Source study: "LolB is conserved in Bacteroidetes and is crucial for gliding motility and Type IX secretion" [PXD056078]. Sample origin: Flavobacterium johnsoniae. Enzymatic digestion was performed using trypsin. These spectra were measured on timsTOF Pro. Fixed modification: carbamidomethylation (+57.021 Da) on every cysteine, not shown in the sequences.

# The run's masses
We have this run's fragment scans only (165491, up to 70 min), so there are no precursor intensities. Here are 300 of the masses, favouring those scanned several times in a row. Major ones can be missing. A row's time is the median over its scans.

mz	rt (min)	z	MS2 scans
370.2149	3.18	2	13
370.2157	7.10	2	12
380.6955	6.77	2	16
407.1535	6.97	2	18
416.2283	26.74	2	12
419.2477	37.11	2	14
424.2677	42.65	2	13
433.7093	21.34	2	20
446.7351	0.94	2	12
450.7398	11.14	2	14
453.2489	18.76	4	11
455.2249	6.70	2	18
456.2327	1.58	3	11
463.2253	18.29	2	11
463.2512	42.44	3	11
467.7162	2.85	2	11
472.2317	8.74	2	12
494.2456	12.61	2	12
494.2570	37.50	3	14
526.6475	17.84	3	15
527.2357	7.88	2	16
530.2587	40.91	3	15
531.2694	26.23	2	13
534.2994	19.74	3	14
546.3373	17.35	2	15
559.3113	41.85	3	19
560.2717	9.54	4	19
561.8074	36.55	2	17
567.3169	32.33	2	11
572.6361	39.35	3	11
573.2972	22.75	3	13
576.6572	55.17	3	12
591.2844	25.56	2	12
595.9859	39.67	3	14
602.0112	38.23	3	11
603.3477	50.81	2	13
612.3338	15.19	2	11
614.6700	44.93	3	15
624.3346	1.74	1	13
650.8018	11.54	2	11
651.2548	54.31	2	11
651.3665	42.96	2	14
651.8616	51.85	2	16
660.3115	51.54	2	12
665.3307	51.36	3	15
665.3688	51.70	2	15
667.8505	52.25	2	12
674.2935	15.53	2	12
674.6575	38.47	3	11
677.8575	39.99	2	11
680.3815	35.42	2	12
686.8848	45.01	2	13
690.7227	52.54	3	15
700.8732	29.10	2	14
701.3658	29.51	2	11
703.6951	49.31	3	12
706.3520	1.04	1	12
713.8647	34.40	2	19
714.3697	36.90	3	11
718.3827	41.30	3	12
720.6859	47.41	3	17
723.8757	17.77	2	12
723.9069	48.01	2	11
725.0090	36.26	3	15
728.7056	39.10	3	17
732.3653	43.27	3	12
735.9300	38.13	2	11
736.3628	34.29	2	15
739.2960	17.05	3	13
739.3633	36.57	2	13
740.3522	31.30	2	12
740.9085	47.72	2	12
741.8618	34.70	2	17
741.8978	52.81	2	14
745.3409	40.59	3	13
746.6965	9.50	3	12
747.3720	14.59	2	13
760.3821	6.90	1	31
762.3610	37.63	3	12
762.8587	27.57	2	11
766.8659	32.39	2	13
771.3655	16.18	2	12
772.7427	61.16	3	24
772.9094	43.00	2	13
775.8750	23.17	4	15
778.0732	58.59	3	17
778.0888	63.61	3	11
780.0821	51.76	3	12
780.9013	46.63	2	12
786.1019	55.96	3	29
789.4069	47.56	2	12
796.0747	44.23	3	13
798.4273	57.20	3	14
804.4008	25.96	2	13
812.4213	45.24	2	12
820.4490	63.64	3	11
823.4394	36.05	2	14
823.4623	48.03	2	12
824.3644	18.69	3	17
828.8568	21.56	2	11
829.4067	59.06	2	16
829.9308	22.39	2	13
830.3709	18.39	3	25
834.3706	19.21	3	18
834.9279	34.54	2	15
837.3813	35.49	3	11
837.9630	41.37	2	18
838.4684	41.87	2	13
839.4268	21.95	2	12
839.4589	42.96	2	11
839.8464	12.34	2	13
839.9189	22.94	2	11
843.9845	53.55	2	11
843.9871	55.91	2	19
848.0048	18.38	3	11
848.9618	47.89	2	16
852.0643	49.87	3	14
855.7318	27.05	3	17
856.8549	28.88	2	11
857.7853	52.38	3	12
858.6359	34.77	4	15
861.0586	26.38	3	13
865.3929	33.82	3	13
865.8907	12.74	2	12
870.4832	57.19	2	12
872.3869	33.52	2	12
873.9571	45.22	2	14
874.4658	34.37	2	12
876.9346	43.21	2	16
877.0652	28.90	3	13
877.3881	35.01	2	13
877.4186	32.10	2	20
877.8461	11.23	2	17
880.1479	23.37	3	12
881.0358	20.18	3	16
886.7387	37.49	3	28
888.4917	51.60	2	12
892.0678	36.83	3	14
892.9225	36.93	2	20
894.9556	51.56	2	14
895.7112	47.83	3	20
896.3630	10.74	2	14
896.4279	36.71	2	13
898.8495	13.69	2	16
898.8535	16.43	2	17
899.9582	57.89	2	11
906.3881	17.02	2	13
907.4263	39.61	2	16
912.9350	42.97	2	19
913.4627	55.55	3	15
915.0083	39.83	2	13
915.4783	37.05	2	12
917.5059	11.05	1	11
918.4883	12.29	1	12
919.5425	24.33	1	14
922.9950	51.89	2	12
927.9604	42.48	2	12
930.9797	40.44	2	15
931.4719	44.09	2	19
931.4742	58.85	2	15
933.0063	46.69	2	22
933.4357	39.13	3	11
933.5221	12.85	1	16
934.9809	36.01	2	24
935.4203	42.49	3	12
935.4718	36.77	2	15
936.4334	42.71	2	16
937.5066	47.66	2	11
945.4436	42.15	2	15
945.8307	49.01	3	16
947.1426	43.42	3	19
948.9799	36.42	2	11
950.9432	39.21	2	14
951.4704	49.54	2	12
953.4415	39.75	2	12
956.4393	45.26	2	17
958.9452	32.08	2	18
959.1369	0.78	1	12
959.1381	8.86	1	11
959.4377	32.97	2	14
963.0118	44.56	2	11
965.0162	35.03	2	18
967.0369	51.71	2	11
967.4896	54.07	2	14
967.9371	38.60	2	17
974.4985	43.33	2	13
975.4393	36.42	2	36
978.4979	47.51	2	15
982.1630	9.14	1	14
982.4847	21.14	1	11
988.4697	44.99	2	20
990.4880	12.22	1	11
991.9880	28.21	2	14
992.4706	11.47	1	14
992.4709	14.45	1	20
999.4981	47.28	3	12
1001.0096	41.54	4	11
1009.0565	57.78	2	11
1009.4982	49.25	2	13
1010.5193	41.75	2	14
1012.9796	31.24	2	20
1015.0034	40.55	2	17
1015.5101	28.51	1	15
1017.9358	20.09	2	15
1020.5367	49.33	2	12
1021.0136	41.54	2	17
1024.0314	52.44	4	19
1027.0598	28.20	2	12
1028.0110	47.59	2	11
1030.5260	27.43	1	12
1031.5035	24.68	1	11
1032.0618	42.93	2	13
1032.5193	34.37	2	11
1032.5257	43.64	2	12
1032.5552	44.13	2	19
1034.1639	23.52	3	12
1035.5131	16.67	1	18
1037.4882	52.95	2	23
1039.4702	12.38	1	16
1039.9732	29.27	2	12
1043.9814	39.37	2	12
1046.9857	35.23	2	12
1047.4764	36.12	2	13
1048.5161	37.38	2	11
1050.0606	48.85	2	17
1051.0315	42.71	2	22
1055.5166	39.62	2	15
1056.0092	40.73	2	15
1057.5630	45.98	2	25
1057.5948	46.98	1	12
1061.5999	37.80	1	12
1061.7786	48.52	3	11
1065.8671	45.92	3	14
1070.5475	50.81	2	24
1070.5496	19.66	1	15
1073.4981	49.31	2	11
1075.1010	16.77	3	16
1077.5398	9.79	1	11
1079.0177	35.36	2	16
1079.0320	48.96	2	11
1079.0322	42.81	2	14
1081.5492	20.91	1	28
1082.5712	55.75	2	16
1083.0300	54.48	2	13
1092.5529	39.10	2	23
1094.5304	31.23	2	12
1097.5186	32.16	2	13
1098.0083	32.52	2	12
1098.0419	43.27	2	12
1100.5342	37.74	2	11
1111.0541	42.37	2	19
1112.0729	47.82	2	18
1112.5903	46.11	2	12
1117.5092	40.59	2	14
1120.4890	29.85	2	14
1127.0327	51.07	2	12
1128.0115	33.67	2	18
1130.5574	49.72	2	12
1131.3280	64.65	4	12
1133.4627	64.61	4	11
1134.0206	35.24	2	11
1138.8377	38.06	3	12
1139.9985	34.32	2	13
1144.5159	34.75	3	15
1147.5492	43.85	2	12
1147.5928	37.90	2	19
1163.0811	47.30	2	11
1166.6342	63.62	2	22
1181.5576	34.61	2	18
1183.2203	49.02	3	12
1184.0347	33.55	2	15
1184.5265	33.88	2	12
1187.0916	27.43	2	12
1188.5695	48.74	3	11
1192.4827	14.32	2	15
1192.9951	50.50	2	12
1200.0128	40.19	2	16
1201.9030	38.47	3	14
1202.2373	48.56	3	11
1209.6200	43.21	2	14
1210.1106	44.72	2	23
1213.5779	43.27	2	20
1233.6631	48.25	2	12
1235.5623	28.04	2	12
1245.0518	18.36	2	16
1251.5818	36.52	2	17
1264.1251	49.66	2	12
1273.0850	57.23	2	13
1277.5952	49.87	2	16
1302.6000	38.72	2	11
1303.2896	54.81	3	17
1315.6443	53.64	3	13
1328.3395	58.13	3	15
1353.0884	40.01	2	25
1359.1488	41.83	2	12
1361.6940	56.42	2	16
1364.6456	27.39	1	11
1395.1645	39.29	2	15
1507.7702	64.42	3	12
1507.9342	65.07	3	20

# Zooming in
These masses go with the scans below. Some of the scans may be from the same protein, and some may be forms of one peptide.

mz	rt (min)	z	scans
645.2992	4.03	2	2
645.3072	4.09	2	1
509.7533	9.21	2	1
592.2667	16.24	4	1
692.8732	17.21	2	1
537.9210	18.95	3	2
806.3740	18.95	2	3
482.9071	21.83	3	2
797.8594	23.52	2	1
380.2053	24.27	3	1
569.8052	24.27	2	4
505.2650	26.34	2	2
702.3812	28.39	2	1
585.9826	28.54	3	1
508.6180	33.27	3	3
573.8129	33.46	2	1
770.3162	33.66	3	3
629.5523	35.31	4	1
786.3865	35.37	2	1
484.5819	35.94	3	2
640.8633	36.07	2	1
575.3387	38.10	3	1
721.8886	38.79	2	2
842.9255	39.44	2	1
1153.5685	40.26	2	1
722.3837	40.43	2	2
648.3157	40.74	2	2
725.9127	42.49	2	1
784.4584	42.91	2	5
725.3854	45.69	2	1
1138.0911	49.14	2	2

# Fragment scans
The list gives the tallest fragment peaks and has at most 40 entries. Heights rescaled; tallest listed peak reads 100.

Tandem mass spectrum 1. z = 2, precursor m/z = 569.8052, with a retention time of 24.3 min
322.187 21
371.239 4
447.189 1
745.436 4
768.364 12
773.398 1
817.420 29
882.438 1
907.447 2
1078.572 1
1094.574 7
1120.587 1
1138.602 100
Labelled peaks: 322.19 (y2); 768.36 (y6); 371.24 (b3); 817.42 (b7); 907.45 (y7-NH3); 1138.60 (p); 447.19 (internal PAYD)
Best match: TLRPAYDFR (probable, 90%)

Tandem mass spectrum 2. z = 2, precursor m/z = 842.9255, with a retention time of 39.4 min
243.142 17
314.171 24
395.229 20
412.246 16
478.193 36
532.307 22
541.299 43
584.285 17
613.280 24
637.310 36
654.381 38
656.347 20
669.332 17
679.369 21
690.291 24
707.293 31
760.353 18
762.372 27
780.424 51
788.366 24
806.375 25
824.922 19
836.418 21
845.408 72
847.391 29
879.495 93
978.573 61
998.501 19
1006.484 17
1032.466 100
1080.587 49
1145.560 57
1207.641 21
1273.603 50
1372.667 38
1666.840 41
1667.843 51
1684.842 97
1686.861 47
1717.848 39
Labelled peaks: none made
Best match: unidentified
Part of the spectrum fits: ELAVQIGQSFDTYSK (2+, m/z 843.42): 314.17 (b3); 541.30 (b5); 613.28 (y5); 654.38 (b6); 760.35 (y6); 1032.47 (y9); 1273.60 (y11); 1372.67 (y12)

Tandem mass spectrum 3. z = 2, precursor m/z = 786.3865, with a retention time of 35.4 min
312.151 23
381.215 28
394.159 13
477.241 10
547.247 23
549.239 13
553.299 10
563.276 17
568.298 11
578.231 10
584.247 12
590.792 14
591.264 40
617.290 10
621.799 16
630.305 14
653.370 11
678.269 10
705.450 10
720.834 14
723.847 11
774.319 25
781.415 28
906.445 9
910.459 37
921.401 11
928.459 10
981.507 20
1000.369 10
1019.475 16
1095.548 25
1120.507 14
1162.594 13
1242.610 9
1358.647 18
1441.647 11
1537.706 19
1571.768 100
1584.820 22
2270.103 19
Labelled peaks: 381.22 (y3); 553.30 (y5); 781.42 (y7); 910.46 (y8); 981.51 (y9); 1095.55 (y10); 1242.61 (y11); 621.80 (y11++); 477.24 (b4); 1019.48 (b9); 1120.51 (b10); 1441.65 (y13-NH3); 720.83 (y13-H2O++); 312.15 (b3-H2O); 774.32 (b7-NH3); 1571.77 (p)
Best match: ITDFNAEEVTAYAK (confident, 99%)

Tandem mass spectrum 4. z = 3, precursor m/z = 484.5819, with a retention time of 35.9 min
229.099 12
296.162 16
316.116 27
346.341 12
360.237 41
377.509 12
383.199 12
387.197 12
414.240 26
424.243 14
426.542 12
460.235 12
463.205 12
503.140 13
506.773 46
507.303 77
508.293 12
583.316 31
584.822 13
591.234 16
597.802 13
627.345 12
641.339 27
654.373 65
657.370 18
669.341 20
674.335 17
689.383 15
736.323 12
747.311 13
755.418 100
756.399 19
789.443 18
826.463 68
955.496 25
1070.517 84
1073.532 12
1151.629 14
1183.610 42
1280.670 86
Labelled peaks: 360.24 (y3); 507.30 (y4); 654.37 (y5); 755.42 (y6); 826.46 (y7); 955.50 (y8); 1070.52 (y9); 1183.61 (y10); 1280.67 (y11); 669.34 (y12++); 316.12 (internal DEA)
Best match: NGPLDEATFFGKR (confident, 99%)

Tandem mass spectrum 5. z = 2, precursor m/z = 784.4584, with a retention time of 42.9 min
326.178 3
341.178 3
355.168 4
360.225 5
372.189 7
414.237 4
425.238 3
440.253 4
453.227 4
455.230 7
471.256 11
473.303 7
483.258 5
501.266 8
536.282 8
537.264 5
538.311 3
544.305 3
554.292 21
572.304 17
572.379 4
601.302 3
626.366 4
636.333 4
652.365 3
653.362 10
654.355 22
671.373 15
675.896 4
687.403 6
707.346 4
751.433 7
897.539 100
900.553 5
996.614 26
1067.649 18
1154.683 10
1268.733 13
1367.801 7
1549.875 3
Labelled peaks: 360.23 (y3); 473.30 (y4); 572.38 (y5); 687.40 (y6); 897.54 (y8); 996.61 (y9); 1067.65 (y10); 1154.68 (y11); 1268.73 (y12); 1367.80 (y13); 414.24 (b4); 501.27 (b5); 572.30 (b6); 671.37 (b7); 675.90 (y13-NH3++); 483.26 (b5-H2O); 554.29 (b6-H2O); 653.36 (b7-H2O); 654.36 (b7-NH3); 372.19 (internal VNSA); 425.24 (internal VPID); 652.37 (internal PIDVIN)
Best match: TVVNSAVPIDVINVK (confident, 99%)

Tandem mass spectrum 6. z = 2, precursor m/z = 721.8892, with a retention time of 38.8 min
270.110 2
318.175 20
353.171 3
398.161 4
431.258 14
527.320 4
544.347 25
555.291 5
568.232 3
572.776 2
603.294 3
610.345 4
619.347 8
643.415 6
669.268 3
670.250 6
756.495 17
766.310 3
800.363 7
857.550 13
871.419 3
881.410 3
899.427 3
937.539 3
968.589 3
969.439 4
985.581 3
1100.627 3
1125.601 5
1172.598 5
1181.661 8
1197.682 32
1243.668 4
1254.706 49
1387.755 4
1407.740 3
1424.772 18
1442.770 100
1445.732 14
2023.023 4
Labelled peaks: 318.18 (y3); 431.26 (y4); 544.35 (y5); 643.42 (y6); 756.50 (y7); 857.55 (y8); 1100.63 (y10); 1197.68 (y11); 1254.71 (y12); 800.36 (b8); 899.43 (b9); 1125.60 (b11); 527.32 (y5-NH3); 968.59 (y9-NH3); 619.35 (y12-NH3++); 669.27 (b7-H2O); 670.25 (b7-NH3); 881.41 (b9-H2O); 1442.77 (p); 270.11 (internal GPD)
Best match: GMGPDQTLVLINGK (confident, 99%)

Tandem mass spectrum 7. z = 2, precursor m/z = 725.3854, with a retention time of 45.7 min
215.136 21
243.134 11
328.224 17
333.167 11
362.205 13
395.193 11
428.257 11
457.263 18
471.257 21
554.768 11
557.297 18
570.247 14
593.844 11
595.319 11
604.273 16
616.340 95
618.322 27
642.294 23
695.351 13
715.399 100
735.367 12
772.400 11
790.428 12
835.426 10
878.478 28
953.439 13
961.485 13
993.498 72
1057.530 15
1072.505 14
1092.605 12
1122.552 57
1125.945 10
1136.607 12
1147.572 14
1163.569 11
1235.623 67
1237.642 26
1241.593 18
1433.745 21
Labelled peaks: 616.34 (y5); 715.40 (y6); 878.48 (y7); 993.50 (y8); 1122.55 (y9); 1235.62 (y10); 618.32 (y10++); 215.14 (b2); 328.22 (b3); 457.26 (b4); 735.37 (b6); 471.26 (y4-NH3); 243.13 (internal LE)
Best match: TLLEDYVQAELR (confident, 99%)

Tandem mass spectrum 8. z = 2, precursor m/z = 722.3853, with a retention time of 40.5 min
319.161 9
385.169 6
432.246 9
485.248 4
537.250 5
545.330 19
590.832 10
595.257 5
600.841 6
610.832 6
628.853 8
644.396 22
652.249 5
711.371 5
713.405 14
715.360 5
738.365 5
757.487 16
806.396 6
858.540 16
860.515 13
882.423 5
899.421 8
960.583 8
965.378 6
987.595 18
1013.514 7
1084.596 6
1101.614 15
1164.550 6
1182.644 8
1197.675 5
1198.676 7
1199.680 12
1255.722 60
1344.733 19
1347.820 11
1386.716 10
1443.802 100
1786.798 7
Compared with scan 6, this peptide measures about 0.99 Da heavier. Recurring here: scan 6's b9. Shifted by that mass: that scan's y3 to 319.16, y4 to 432.25, y5 to 545.33, y6 to 644.40, y7 to 757.49.
Labelled peaks: 319.16 (y3); 432.25 (y4); 545.33 (y5); 644.40 (y6); 757.49 (y7); 858.54 (y8); 1101.61 (y10); 1198.68 (y11); 1386.72 (y13); 899.42 (b9); 1084.60 (y10-NH3); 590.83 (y11-H2O++)
Best match: GMGPDQTLVLIN[Deamidated]GK (probable, 95%)

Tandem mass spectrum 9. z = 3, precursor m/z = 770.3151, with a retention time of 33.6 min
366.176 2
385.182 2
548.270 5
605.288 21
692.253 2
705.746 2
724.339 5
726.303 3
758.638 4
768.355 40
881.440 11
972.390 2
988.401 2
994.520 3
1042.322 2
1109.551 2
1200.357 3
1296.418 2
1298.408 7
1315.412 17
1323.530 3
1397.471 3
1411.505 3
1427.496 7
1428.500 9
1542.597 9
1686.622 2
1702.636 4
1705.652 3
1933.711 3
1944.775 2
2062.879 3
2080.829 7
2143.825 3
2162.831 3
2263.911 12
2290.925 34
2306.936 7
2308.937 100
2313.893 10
Labelled peaks: none made
Best match: no confident match

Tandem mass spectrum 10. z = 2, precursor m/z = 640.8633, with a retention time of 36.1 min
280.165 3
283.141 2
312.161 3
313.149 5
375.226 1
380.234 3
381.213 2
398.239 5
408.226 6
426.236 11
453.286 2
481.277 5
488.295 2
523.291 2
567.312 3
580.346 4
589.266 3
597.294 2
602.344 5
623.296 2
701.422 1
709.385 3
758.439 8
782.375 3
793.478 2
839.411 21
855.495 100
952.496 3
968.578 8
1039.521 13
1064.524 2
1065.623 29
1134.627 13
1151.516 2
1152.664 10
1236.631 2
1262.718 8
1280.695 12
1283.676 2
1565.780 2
Labelled peaks: 375.23 (y3); 602.34 (y5); 701.42 (y6); 758.44 (y7); 855.50 (y8); 968.58 (y9); 1065.62 (y10); 1152.66 (y11); 313.15 (b4); 426.24 (b5); 523.29 (b6); 1134.63 (b12); 408.23 (b5-H2O); 398.24 (a5); 481.28 (internal PGVNI); 580.35 (internal PGVNIV)
Best match: AGSPLPGVNIVEK (confident, 99%)

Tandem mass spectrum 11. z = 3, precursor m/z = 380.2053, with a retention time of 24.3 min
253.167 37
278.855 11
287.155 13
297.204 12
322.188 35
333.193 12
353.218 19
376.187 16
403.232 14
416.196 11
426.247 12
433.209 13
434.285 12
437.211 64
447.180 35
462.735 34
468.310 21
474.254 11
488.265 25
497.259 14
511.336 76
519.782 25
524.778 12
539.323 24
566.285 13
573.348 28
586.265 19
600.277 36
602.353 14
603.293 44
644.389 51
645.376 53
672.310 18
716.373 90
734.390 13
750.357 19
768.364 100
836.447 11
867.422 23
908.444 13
Labelled peaks: 322.19 (y2); 437.21 (y3); 600.28 (y4); 768.36 (y6); 462.74 (y7++); 539.32 (b5); 750.36 (y6-H2O); 511.34 (a5)
Best match: TLRPAYDFR (confident, 99%)

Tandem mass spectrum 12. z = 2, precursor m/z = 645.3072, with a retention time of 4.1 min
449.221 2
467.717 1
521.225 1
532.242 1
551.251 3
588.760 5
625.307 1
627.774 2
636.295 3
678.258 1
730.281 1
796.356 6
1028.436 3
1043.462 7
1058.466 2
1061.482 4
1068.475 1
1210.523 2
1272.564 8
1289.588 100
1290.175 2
Labelled peaks: 796.36 (y8); 1061.48 (y10); 588.76 (y11++); 551.25 (b5); 1043.46 (y10-H2O); 636.30 (p-H2O++); 1289.59 (p)
Best match: LDQHGNGNSYGK (probable, 90%)

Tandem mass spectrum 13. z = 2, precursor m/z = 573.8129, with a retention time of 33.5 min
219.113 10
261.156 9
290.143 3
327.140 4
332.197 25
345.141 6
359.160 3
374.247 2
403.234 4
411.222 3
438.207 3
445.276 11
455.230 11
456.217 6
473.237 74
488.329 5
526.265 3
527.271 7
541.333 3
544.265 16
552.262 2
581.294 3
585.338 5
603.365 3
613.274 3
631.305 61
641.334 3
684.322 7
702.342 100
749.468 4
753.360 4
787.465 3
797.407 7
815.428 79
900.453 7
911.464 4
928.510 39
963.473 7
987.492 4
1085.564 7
Labelled peaks: 261.16 (y2); 473.24 (y4); 631.31 (y6); 702.34 (y7); 815.43 (y8); 928.51 (y9); 219.11 (b2); 332.20 (b3); 359.16 (y3-NH3); 455.23 (y4-H2O); 526.27 (y5-H2O); 585.34 (b6-H2O); 374.25 (internal FLL)
Best match: AFLLASAPDNK (confident, 99%)

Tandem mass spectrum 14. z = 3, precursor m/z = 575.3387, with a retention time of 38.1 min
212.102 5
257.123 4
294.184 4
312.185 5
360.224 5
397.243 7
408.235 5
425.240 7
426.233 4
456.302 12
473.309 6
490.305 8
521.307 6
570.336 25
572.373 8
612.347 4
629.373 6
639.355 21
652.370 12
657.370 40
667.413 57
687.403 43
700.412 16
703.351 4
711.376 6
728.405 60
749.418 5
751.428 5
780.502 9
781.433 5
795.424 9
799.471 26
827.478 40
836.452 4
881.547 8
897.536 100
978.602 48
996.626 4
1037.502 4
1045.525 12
Against scan 5, the neutral mass is about 156.09 Da heavier. Shared peaks include scan 5's y3, y4, y5, y6, y8 and y9. Shifted by that mass: scan 5's b4 to 570.34 (b5 here), b5 to 657.37 (b6 here), b6 to 728.41 (b7 here), b7 to 827.48 (b8 here).
Labelled peaks: 360.22 (y3); 473.31 (y4); 572.37 (y5); 687.40 (y6); 897.54 (y8); 996.63 (y9); 456.30 (b4); 570.34 (b5); 657.37 (b6); 728.41 (b7); 827.48 (b8); 978.60 (y9-H2O); 639.36 (b6-H2O); 711.38 (b7-NH3); 629.37 (a6); 700.41 (a7); 425.24 (internal VPID); 652.37 (internal PIDVIN)
Best match: RTVVNSAVPIDVINVK (confident, 99%)

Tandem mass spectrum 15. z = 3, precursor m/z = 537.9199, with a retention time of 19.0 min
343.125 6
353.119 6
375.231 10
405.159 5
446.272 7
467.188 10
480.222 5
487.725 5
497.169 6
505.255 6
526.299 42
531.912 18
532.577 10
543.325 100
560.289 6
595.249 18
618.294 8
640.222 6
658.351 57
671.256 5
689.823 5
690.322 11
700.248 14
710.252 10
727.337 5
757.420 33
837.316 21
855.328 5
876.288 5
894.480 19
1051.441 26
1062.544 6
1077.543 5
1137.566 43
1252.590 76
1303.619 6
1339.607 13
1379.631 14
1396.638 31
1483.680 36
Labelled peaks: 375.23 (y3); 446.27 (y4); 543.33 (y5); 658.35 (y6); 757.42 (y7); 894.48 (y8); 505.26 (y9++); 1137.57 (y11); 1252.59 (y12); 1396.64 (y14); 1483.68 (y15); 855.33 (b9); 526.30 (y5-NH3); 1379.63 (y14-NH3); 689.82 (y14-H2O++); 343.13 (b4-NH3); 700.25 (b8-H2O); 837.32 (b9-H2O); 531.91 (p-H2O+++); 467.19 (internal DHVD)
Best match: QSGSDGADHVDPASLR (confident, 99%)

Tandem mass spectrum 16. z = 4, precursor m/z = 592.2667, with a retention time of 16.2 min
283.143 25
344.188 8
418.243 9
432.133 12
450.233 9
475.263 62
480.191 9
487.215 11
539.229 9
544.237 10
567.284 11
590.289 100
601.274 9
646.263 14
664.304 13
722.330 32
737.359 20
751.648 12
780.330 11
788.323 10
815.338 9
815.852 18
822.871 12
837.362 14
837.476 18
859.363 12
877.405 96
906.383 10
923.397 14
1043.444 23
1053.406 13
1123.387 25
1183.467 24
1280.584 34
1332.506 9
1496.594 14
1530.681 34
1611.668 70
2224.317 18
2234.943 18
Labelled peaks: 418.24 (y4); 475.26 (y5); 590.29 (y6); 737.36 (y7); 1280.58 (y12); 1530.68 (y14); 822.87 (y15++); 751.65 (y21+++); 722.33 (b7); 923.40 (b9); 815.34 (b15++); 344.19 (y3-NH3); 539.23 (y10-H2O++); 2234.94 (y21-H2O); 906.38 (b9-NH3); 1611.67 (b15-H2O); 487.22 (internal KDQD)
Best match: LDQHGNGNSYGKDQDFDGGSVR (probable, 90%)

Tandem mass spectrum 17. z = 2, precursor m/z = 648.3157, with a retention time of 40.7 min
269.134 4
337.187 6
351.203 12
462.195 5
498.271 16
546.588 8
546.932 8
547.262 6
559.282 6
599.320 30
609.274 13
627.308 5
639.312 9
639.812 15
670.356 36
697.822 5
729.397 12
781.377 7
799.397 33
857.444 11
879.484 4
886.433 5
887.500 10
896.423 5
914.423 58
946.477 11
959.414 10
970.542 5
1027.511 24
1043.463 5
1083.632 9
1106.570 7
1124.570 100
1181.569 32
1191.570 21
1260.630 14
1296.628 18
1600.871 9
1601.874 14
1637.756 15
Against scan 4, the neutral mass is about 156.11 Da lighter. Shifted by that mass: that scan's y4 to 351.20 (y3 here), y5 to 498.27 (y4 here), y6 to 599.32 (y5 here), y7 to 670.36 (y6 here), y8 to 799.40 (y7 here).
Labelled peaks: 351.20 (y3); 498.27 (y4); 599.32 (y5); 670.36 (y6); 799.40 (y7); 914.42 (y8); 1027.51 (y9); 1124.57 (y10); 896.42 (y8-H2O); 639.31 (p-H2O++); 639.81 (p-NH3++)
Best match: NGPLDEATFFGK (confident, 99%)

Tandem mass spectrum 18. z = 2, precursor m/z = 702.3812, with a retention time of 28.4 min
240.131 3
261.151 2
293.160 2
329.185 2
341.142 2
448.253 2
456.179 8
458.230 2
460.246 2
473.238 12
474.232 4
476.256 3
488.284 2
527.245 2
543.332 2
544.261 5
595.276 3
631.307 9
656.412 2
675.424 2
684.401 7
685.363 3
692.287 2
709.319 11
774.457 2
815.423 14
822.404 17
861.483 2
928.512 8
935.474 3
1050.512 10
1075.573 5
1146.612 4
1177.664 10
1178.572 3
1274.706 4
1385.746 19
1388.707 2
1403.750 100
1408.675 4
Against scan 13, this peptide measures about 257.14 Da heavier. Shared peaks include scan 13's y2, y4, y6, y8 and y9. Moved by the same mass: that scan's b2 to 476.26 (b4 here).
Labelled peaks: 261.15 (y2); 473.24 (y4); 631.31 (y6); 815.42 (y8); 928.51 (y9); 1075.57 (y10); 1146.61 (y11); 1274.71 (y12); 329.19 (b3); 476.26 (b4); 527.25 (y5-NH3); 240.13 (b2-H2O); 684.40 (b6-H2O); 448.25 (a4); 1403.75 (p)
Best match: EKAFLLASAPDNK (confident, 99%)

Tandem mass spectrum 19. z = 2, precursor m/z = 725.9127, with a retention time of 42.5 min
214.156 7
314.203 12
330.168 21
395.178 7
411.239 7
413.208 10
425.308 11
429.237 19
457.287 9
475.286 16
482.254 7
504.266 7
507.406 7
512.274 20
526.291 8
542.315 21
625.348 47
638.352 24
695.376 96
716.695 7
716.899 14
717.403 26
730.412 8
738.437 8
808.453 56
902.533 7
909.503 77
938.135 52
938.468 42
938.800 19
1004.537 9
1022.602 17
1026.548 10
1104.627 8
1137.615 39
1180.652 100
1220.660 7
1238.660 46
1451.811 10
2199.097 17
Labelled peaks: 475.29 (y4); 638.35 (y5); 695.38 (y6); 808.45 (y7); 909.50 (y8); 1022.60 (y9); 1137.62 (y10); 1238.66 (y11); 314.20 (b3); 429.24 (b4); 542.32 (b5); 1220.66 (y11-H2O); 625.35 (b6-H2O); 738.44 (b7-H2O); 716.90 (p-H2O++); 717.40 (p-NH3++); 330.17 (internal TDL)
Best match: LVTDLTLGYQLSK (confident, 99%)

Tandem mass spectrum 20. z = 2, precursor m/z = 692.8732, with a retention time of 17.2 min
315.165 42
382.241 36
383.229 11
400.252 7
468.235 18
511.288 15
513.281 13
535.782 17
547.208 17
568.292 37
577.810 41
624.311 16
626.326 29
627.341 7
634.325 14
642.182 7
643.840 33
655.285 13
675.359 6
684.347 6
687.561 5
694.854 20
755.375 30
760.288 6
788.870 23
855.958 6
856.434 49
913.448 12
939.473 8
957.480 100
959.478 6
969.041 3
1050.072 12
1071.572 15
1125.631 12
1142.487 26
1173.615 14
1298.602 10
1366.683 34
Labelled peaks: 626.33 (y5); 755.38 (y6); 856.43 (y7); 957.48 (y8); 535.78 (y9++); 315.17 (b3); 939.47 (y8-H2O); 634.33 (y11-H2O++); 511.29 (b5-H2O); 684.35 (p-NH3++)
Best match: VNTITTENLHSR (probable, 90%)

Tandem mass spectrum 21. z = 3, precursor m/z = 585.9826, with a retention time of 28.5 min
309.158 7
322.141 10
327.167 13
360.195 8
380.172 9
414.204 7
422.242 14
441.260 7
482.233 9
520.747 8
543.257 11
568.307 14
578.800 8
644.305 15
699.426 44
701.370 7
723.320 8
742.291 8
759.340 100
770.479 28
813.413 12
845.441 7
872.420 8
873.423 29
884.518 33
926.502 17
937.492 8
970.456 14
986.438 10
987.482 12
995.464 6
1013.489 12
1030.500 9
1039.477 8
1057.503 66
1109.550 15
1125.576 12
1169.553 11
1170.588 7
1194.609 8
Labelled peaks: 699.43 (y7); 770.48 (y8); 884.52 (y9); 543.26 (b6); 644.31 (b7); 759.34 (b8); 380.17 (b8++); 872.42 (b9); 1057.50 (b11); 1170.59 (b12); 1039.48 (b11-H2O); 520.75 (b11-NH3++); 327.17 (internal PAAS)
Best match: GRGNTGTDLNAIPAASIK (probable, 90%)

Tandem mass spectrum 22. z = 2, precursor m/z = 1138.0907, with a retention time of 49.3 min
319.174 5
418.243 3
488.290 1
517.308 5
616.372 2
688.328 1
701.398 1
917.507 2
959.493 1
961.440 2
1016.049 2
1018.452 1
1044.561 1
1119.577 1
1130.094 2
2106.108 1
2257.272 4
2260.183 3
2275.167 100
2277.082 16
Labelled peaks: 319.17 (y3); 418.24 (y4); 517.31 (y5); 616.37 (y6); 917.51 (y9); 688.33 (b6); 961.44 (b9); 1018.45 (b10); 2275.17 (p)
Best match: MNITLDESGGQVLSDVVVVGSR (probable, 90%)

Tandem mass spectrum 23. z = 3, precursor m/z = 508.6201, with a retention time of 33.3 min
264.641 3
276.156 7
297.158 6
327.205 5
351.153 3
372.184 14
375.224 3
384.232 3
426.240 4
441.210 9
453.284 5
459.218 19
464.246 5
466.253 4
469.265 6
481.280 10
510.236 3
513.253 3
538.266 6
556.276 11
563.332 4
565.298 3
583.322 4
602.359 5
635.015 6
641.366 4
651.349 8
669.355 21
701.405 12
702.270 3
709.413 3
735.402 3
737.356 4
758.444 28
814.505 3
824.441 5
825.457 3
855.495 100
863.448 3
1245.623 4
Against scan 10, the neutral mass is about 243.13 Da heavier. Recurring here: that scan's y3, y5, y7 and y8. Shifted by that mass: scan 10's b4 to 556.28 (b6 here), b5 to 669.36 (b7 here).
Labelled peaks: 276.16 (y2); 375.22 (y3); 602.36 (y5); 758.44 (y7); 855.50 (y8); 372.18 (b4); 459.22 (b5); 556.28 (b6); 669.36 (b7); 297.16 (b3-H2O); 441.21 (b5-H2O); 538.27 (b6-H2O); 651.35 (b7-H2O); 641.37 (a7); 327.21 (internal VNI); 481.28 (internal PGVNI)
Best match: DKAGSPLPGVNIVEK (confident, 99%)

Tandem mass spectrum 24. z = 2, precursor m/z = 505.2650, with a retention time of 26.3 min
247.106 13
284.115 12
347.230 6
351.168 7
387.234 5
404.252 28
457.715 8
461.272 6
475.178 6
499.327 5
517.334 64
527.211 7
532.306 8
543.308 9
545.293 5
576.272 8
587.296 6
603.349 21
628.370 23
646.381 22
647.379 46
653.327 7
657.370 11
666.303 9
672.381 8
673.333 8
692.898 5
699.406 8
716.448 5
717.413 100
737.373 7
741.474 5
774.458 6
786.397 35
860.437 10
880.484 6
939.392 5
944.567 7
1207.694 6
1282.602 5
Labelled peaks: 347.23 (y3); 404.25 (y4); 517.33 (y5); 646.38 (y6); 717.41 (y7); 880.48 (y8); 499.33 (y5-H2O); 628.37 (y6-H2O); 699.41 (y7-H2O); 475.18 (b4-H2O)
Best match: EYAELGSIK (confident, 99%)

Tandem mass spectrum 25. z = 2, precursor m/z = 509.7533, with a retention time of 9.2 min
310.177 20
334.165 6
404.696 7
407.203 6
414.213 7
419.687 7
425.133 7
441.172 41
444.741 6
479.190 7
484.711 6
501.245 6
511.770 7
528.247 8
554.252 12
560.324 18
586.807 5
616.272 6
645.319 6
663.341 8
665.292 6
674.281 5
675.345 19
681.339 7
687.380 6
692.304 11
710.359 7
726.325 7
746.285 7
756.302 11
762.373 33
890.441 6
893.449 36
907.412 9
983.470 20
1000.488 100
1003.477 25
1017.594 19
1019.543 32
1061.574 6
Labelled peaks: 310.18 (y2); 560.32 (y4); 675.35 (y5); 762.37 (y6); 890.44 (y7); 441.17 (b4-H2O); 554.25 (b5-H2O); 692.30 (b6-NH3); 501.25 (p-NH3++); 414.21 (internal IHY)
Best match: QQSDIHYK (probable, 95%)

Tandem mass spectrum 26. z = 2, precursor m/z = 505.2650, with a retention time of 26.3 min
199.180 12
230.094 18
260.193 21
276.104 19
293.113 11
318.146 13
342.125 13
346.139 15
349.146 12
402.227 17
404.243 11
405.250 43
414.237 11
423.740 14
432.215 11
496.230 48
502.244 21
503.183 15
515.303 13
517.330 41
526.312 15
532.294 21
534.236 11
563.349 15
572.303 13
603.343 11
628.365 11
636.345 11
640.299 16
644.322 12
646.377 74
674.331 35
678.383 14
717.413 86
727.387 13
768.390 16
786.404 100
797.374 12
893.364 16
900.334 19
Same precursor as scan 24 and at about the same time. The peaks in common include that scan's y4, y5, y6 and y7.
Labelled peaks: 260.19 (y2); 404.24 (y4); 517.33 (y5); 646.38 (y6); 717.41 (y7); 293.11 (b2); 628.37 (y6-H2O); 346.14 (b3-H2O)
Best match: EYAELGSIK (confident, 99%)

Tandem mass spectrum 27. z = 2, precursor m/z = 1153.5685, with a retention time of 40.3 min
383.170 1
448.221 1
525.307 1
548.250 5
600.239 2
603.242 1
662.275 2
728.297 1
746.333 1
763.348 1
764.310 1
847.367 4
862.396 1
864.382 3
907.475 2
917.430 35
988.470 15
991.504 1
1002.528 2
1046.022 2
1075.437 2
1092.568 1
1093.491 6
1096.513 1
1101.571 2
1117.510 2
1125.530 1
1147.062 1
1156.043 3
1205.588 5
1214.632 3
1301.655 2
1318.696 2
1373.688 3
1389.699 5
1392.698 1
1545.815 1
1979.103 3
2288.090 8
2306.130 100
Labelled peaks: 917.43 (y8); 988.47 (y9); 1101.57 (y10); 1214.63 (y11); 1046.02 (y20++); 548.25 (b5); 763.35 (b8); 864.38 (b9); 1205.59 (b12); 1389.70 (b14); 847.37 (b9-NH3); 1301.66 (b13-NH3); 2306.13 (p)
Best match: TNFNASGATEVLLAPNDSEVTR (probable, 90%)

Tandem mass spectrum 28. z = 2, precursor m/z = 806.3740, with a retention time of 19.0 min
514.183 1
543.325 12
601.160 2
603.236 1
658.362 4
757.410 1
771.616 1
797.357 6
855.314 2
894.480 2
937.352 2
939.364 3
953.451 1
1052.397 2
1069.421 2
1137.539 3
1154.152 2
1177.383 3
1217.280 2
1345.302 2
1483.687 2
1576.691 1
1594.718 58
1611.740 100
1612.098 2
Same neutral mass as scan 15, in a different charge state and at about the same time. Shared peaks include that scan's b9, y5, y6, y7, y8 and y15.
Labelled peaks: 543.33 (y5); 658.36 (y6); 757.41 (y7); 894.48 (y8); 1483.69 (y15); 603.24 (b7); 855.31 (b9); 1069.42 (b11); 514.18 (b6-H2O); 937.35 (b10-NH3); 1052.40 (b11-NH3); 797.36 (p-H2O++); 1611.74 (p)
Best match: QSGSDGADHVDPASLR (probable, 90%)

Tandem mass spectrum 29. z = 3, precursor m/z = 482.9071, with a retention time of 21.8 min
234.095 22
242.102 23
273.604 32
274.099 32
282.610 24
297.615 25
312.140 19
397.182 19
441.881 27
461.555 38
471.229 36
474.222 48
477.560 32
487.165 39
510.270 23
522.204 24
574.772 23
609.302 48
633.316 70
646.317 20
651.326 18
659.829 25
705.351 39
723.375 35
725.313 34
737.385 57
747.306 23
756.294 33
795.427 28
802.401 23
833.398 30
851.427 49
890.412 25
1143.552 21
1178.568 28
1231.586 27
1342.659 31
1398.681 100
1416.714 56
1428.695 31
Labelled peaks: none made
Best match: no peptide assigned

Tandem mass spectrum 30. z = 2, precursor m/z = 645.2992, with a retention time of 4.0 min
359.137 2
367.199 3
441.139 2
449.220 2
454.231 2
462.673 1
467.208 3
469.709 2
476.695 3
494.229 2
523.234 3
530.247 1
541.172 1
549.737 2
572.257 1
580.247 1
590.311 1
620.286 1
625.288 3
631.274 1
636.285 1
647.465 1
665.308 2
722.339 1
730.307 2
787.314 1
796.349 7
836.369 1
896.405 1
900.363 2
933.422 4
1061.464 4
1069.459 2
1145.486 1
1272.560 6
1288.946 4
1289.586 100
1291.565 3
Labelled peaks: 367.20 (y3); 454.23 (y4); 625.29 (y6); 796.35 (y8); 933.42 (y9); 467.21 (y9++); 1061.46 (y10); 494.23 (b4); 665.31 (b6); 836.37 (b8); 580.25 (y11-NH3++); 636.29 (p-H2O++); 1289.59 (p)
Best match: LDQHGNGNSYGK (confident, 99%)

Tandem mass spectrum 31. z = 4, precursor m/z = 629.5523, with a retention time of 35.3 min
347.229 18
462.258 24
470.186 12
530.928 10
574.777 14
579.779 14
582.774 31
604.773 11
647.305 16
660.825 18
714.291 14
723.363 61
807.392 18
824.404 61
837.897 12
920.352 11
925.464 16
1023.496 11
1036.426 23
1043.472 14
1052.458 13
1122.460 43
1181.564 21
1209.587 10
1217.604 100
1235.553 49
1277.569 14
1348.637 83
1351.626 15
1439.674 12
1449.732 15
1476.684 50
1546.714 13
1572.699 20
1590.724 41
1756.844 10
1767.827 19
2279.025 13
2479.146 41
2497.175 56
Labelled peaks: 347.23 (y3); 462.26 (y4); 723.36 (y6); 824.40 (y7); 925.46 (y8); 1122.46 (b11); 1235.55 (b12); 1348.64 (b13); 1476.68 (b14); 1590.72 (b15); 807.39 (y7-NH3); 1572.70 (b15-H2O)
Best match: SPHEFDAGGHSLLQNTTNFDISK (probable, 90%)

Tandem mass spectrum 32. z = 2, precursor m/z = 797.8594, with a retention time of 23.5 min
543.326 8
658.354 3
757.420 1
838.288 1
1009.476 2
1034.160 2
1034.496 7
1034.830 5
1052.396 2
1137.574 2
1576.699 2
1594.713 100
Against scan 28, the neutral mass is about 17.03 Da lighter. Shared peaks include that scan's y5, y6 and y7. Shifted by that mass: that scan's b9 to 838.29, b11 to 1052.40.
Labelled peaks: 543.33 (y5); 658.35 (y6); 757.42 (y7); 1137.57 (y11); 838.29 (b9); 1052.40 (b11); 1594.71 (p)
Best match: [Gln->pyro-Glu]-QSGSDGADHVDPASLR (probable, 90%)

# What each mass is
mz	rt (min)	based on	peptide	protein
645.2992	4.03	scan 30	LDQHGNGNSYGK	Iron complex outermembrane recepter protein (A0A1M5P2F0)
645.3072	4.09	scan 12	LDQHGNGNSYGK	Iron complex outermembrane recepter protein (A0A1M5P2F0)
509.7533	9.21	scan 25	QQSDIHYK	Galactose-1-phosphate uridylyltransferase (A0A1M5HFG4)
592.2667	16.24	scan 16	LDQHGNGNSYGKDQDFDGGSVR	Iron complex outermembrane recepter protein (A0A1M5P2F0)
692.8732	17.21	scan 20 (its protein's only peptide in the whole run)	VNTITTENLHSR	histidine kinase (A5FCY4) (rests on one peptide)
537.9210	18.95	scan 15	QSGSDGADHVDPASLR	Iron complex outermembrane recepter protein (A0A1M5P2F0)
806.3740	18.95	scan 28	QSGSDGADHVDPASLR	Iron complex outermembrane recepter protein (A0A1M5P2F0)
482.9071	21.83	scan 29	no label	-
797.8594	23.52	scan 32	[Gln->pyro-Glu]-QSGSDGADHVDPASLR	Iron complex outermembrane recepter protein (A0A1M5P2F0)
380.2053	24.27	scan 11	TLRPAYDFR	Iron complex outermembrane recepter protein (A0A1M5P2F0)
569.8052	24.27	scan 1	TLRPAYDFR	Iron complex outermembrane recepter protein (A0A1M5P2F0)
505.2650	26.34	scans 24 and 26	EYAELGSIK	Galactose-1-phosphate uridylyltransferase (A0A1M5HFG4)
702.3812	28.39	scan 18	EKAFLLASAPDNK	Iron complex outermembrane recepter protein (A0A1M5P2F0)
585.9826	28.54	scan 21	GRGNTGTDLNAIPAASIK	Iron complex outermembrane recepter protein (A0A1M5P2F0)
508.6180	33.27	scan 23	DKAGSPLPGVNIVEK	Iron complex outermembrane recepter protein (A0A1M5P2F0)
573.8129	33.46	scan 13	AFLLASAPDNK	Iron complex outermembrane recepter protein (A0A1M5P2F0)
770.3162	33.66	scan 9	no label	-
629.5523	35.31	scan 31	SPHEFDAGGHSLLQNTTNFDISK	Iron complex outermembrane recepter protein (A0A1M5P2F0)
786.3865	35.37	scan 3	ITDFNAEEVTAYAK	Galactose-1-phosphate uridylyltransferase (A0A1M5HFG4)
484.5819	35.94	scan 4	NGPLDEATFFGKR	Iron complex outermembrane recepter protein (A0A1M5P2F0)
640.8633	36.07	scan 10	AGSPLPGVNIVEK	Iron complex outermembrane recepter protein (A0A1M5P2F0)
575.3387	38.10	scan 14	RTVVNSAVPIDVINVK	Iron complex outermembrane recepter protein (A0A1M5P2F0)
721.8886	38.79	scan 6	GMGPDQTLVLINGK	Iron complex outermembrane recepter protein (A0A1M5P2F0)
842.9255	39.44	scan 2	no label	-
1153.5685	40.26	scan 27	TNFNASGATEVLLAPNDSEVTR	Iron complex outermembrane recepter protein (A0A1M5P2F0)
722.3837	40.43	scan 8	GMGPDQTLVLIN[Deamidated]GK	Iron complex outermembrane recepter protein (A0A1M5P2F0)
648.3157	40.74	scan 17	NGPLDEATFFGK	Iron complex outermembrane recepter protein (A0A1M5P2F0)
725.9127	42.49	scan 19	LVTDLTLGYQLSK	Iron complex outermembrane recepter protein (A0A1M5P2F0)
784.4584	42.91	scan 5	TVVNSAVPIDVINVK	Iron complex outermembrane recepter protein (A0A1M5P2F0)
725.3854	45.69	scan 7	TLLEDYVQAELR	Galactose-1-phosphate uridylyltransferase (A0A1M5HFG4)
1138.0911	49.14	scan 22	MNITLDESGGQVLSDVVVVGSR	Iron complex outermembrane recepter protein (A0A1M5P2F0)

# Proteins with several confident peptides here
- Scans 1, 4, 5, 6, 8, 10, 11, 12, 13, 14, 15, 16, 17, 18, 19, 21, 22, 23, 27, 28, 30, 31 and 32: 18 peptides of Iron complex outermembrane recepter protein (SAMN05444388_105210, A0A1M5P2F0). These scans cover residues 69-83, 125-146, 150-165, 192-221, 236-253, 315-336, 364-372, 486-508, 673-694, 800-825 and 865-877 of its 928 residues.
- Scans 3, 7, 24, 25 and 26: 4 peptides of Galactose-1-phosphate uridylyltransferase (SAMN05444388_101836, A0A1M5HFG4). These scans cover residues 138-146, 199-210, 247-260 and 340-347 of its 353 residues.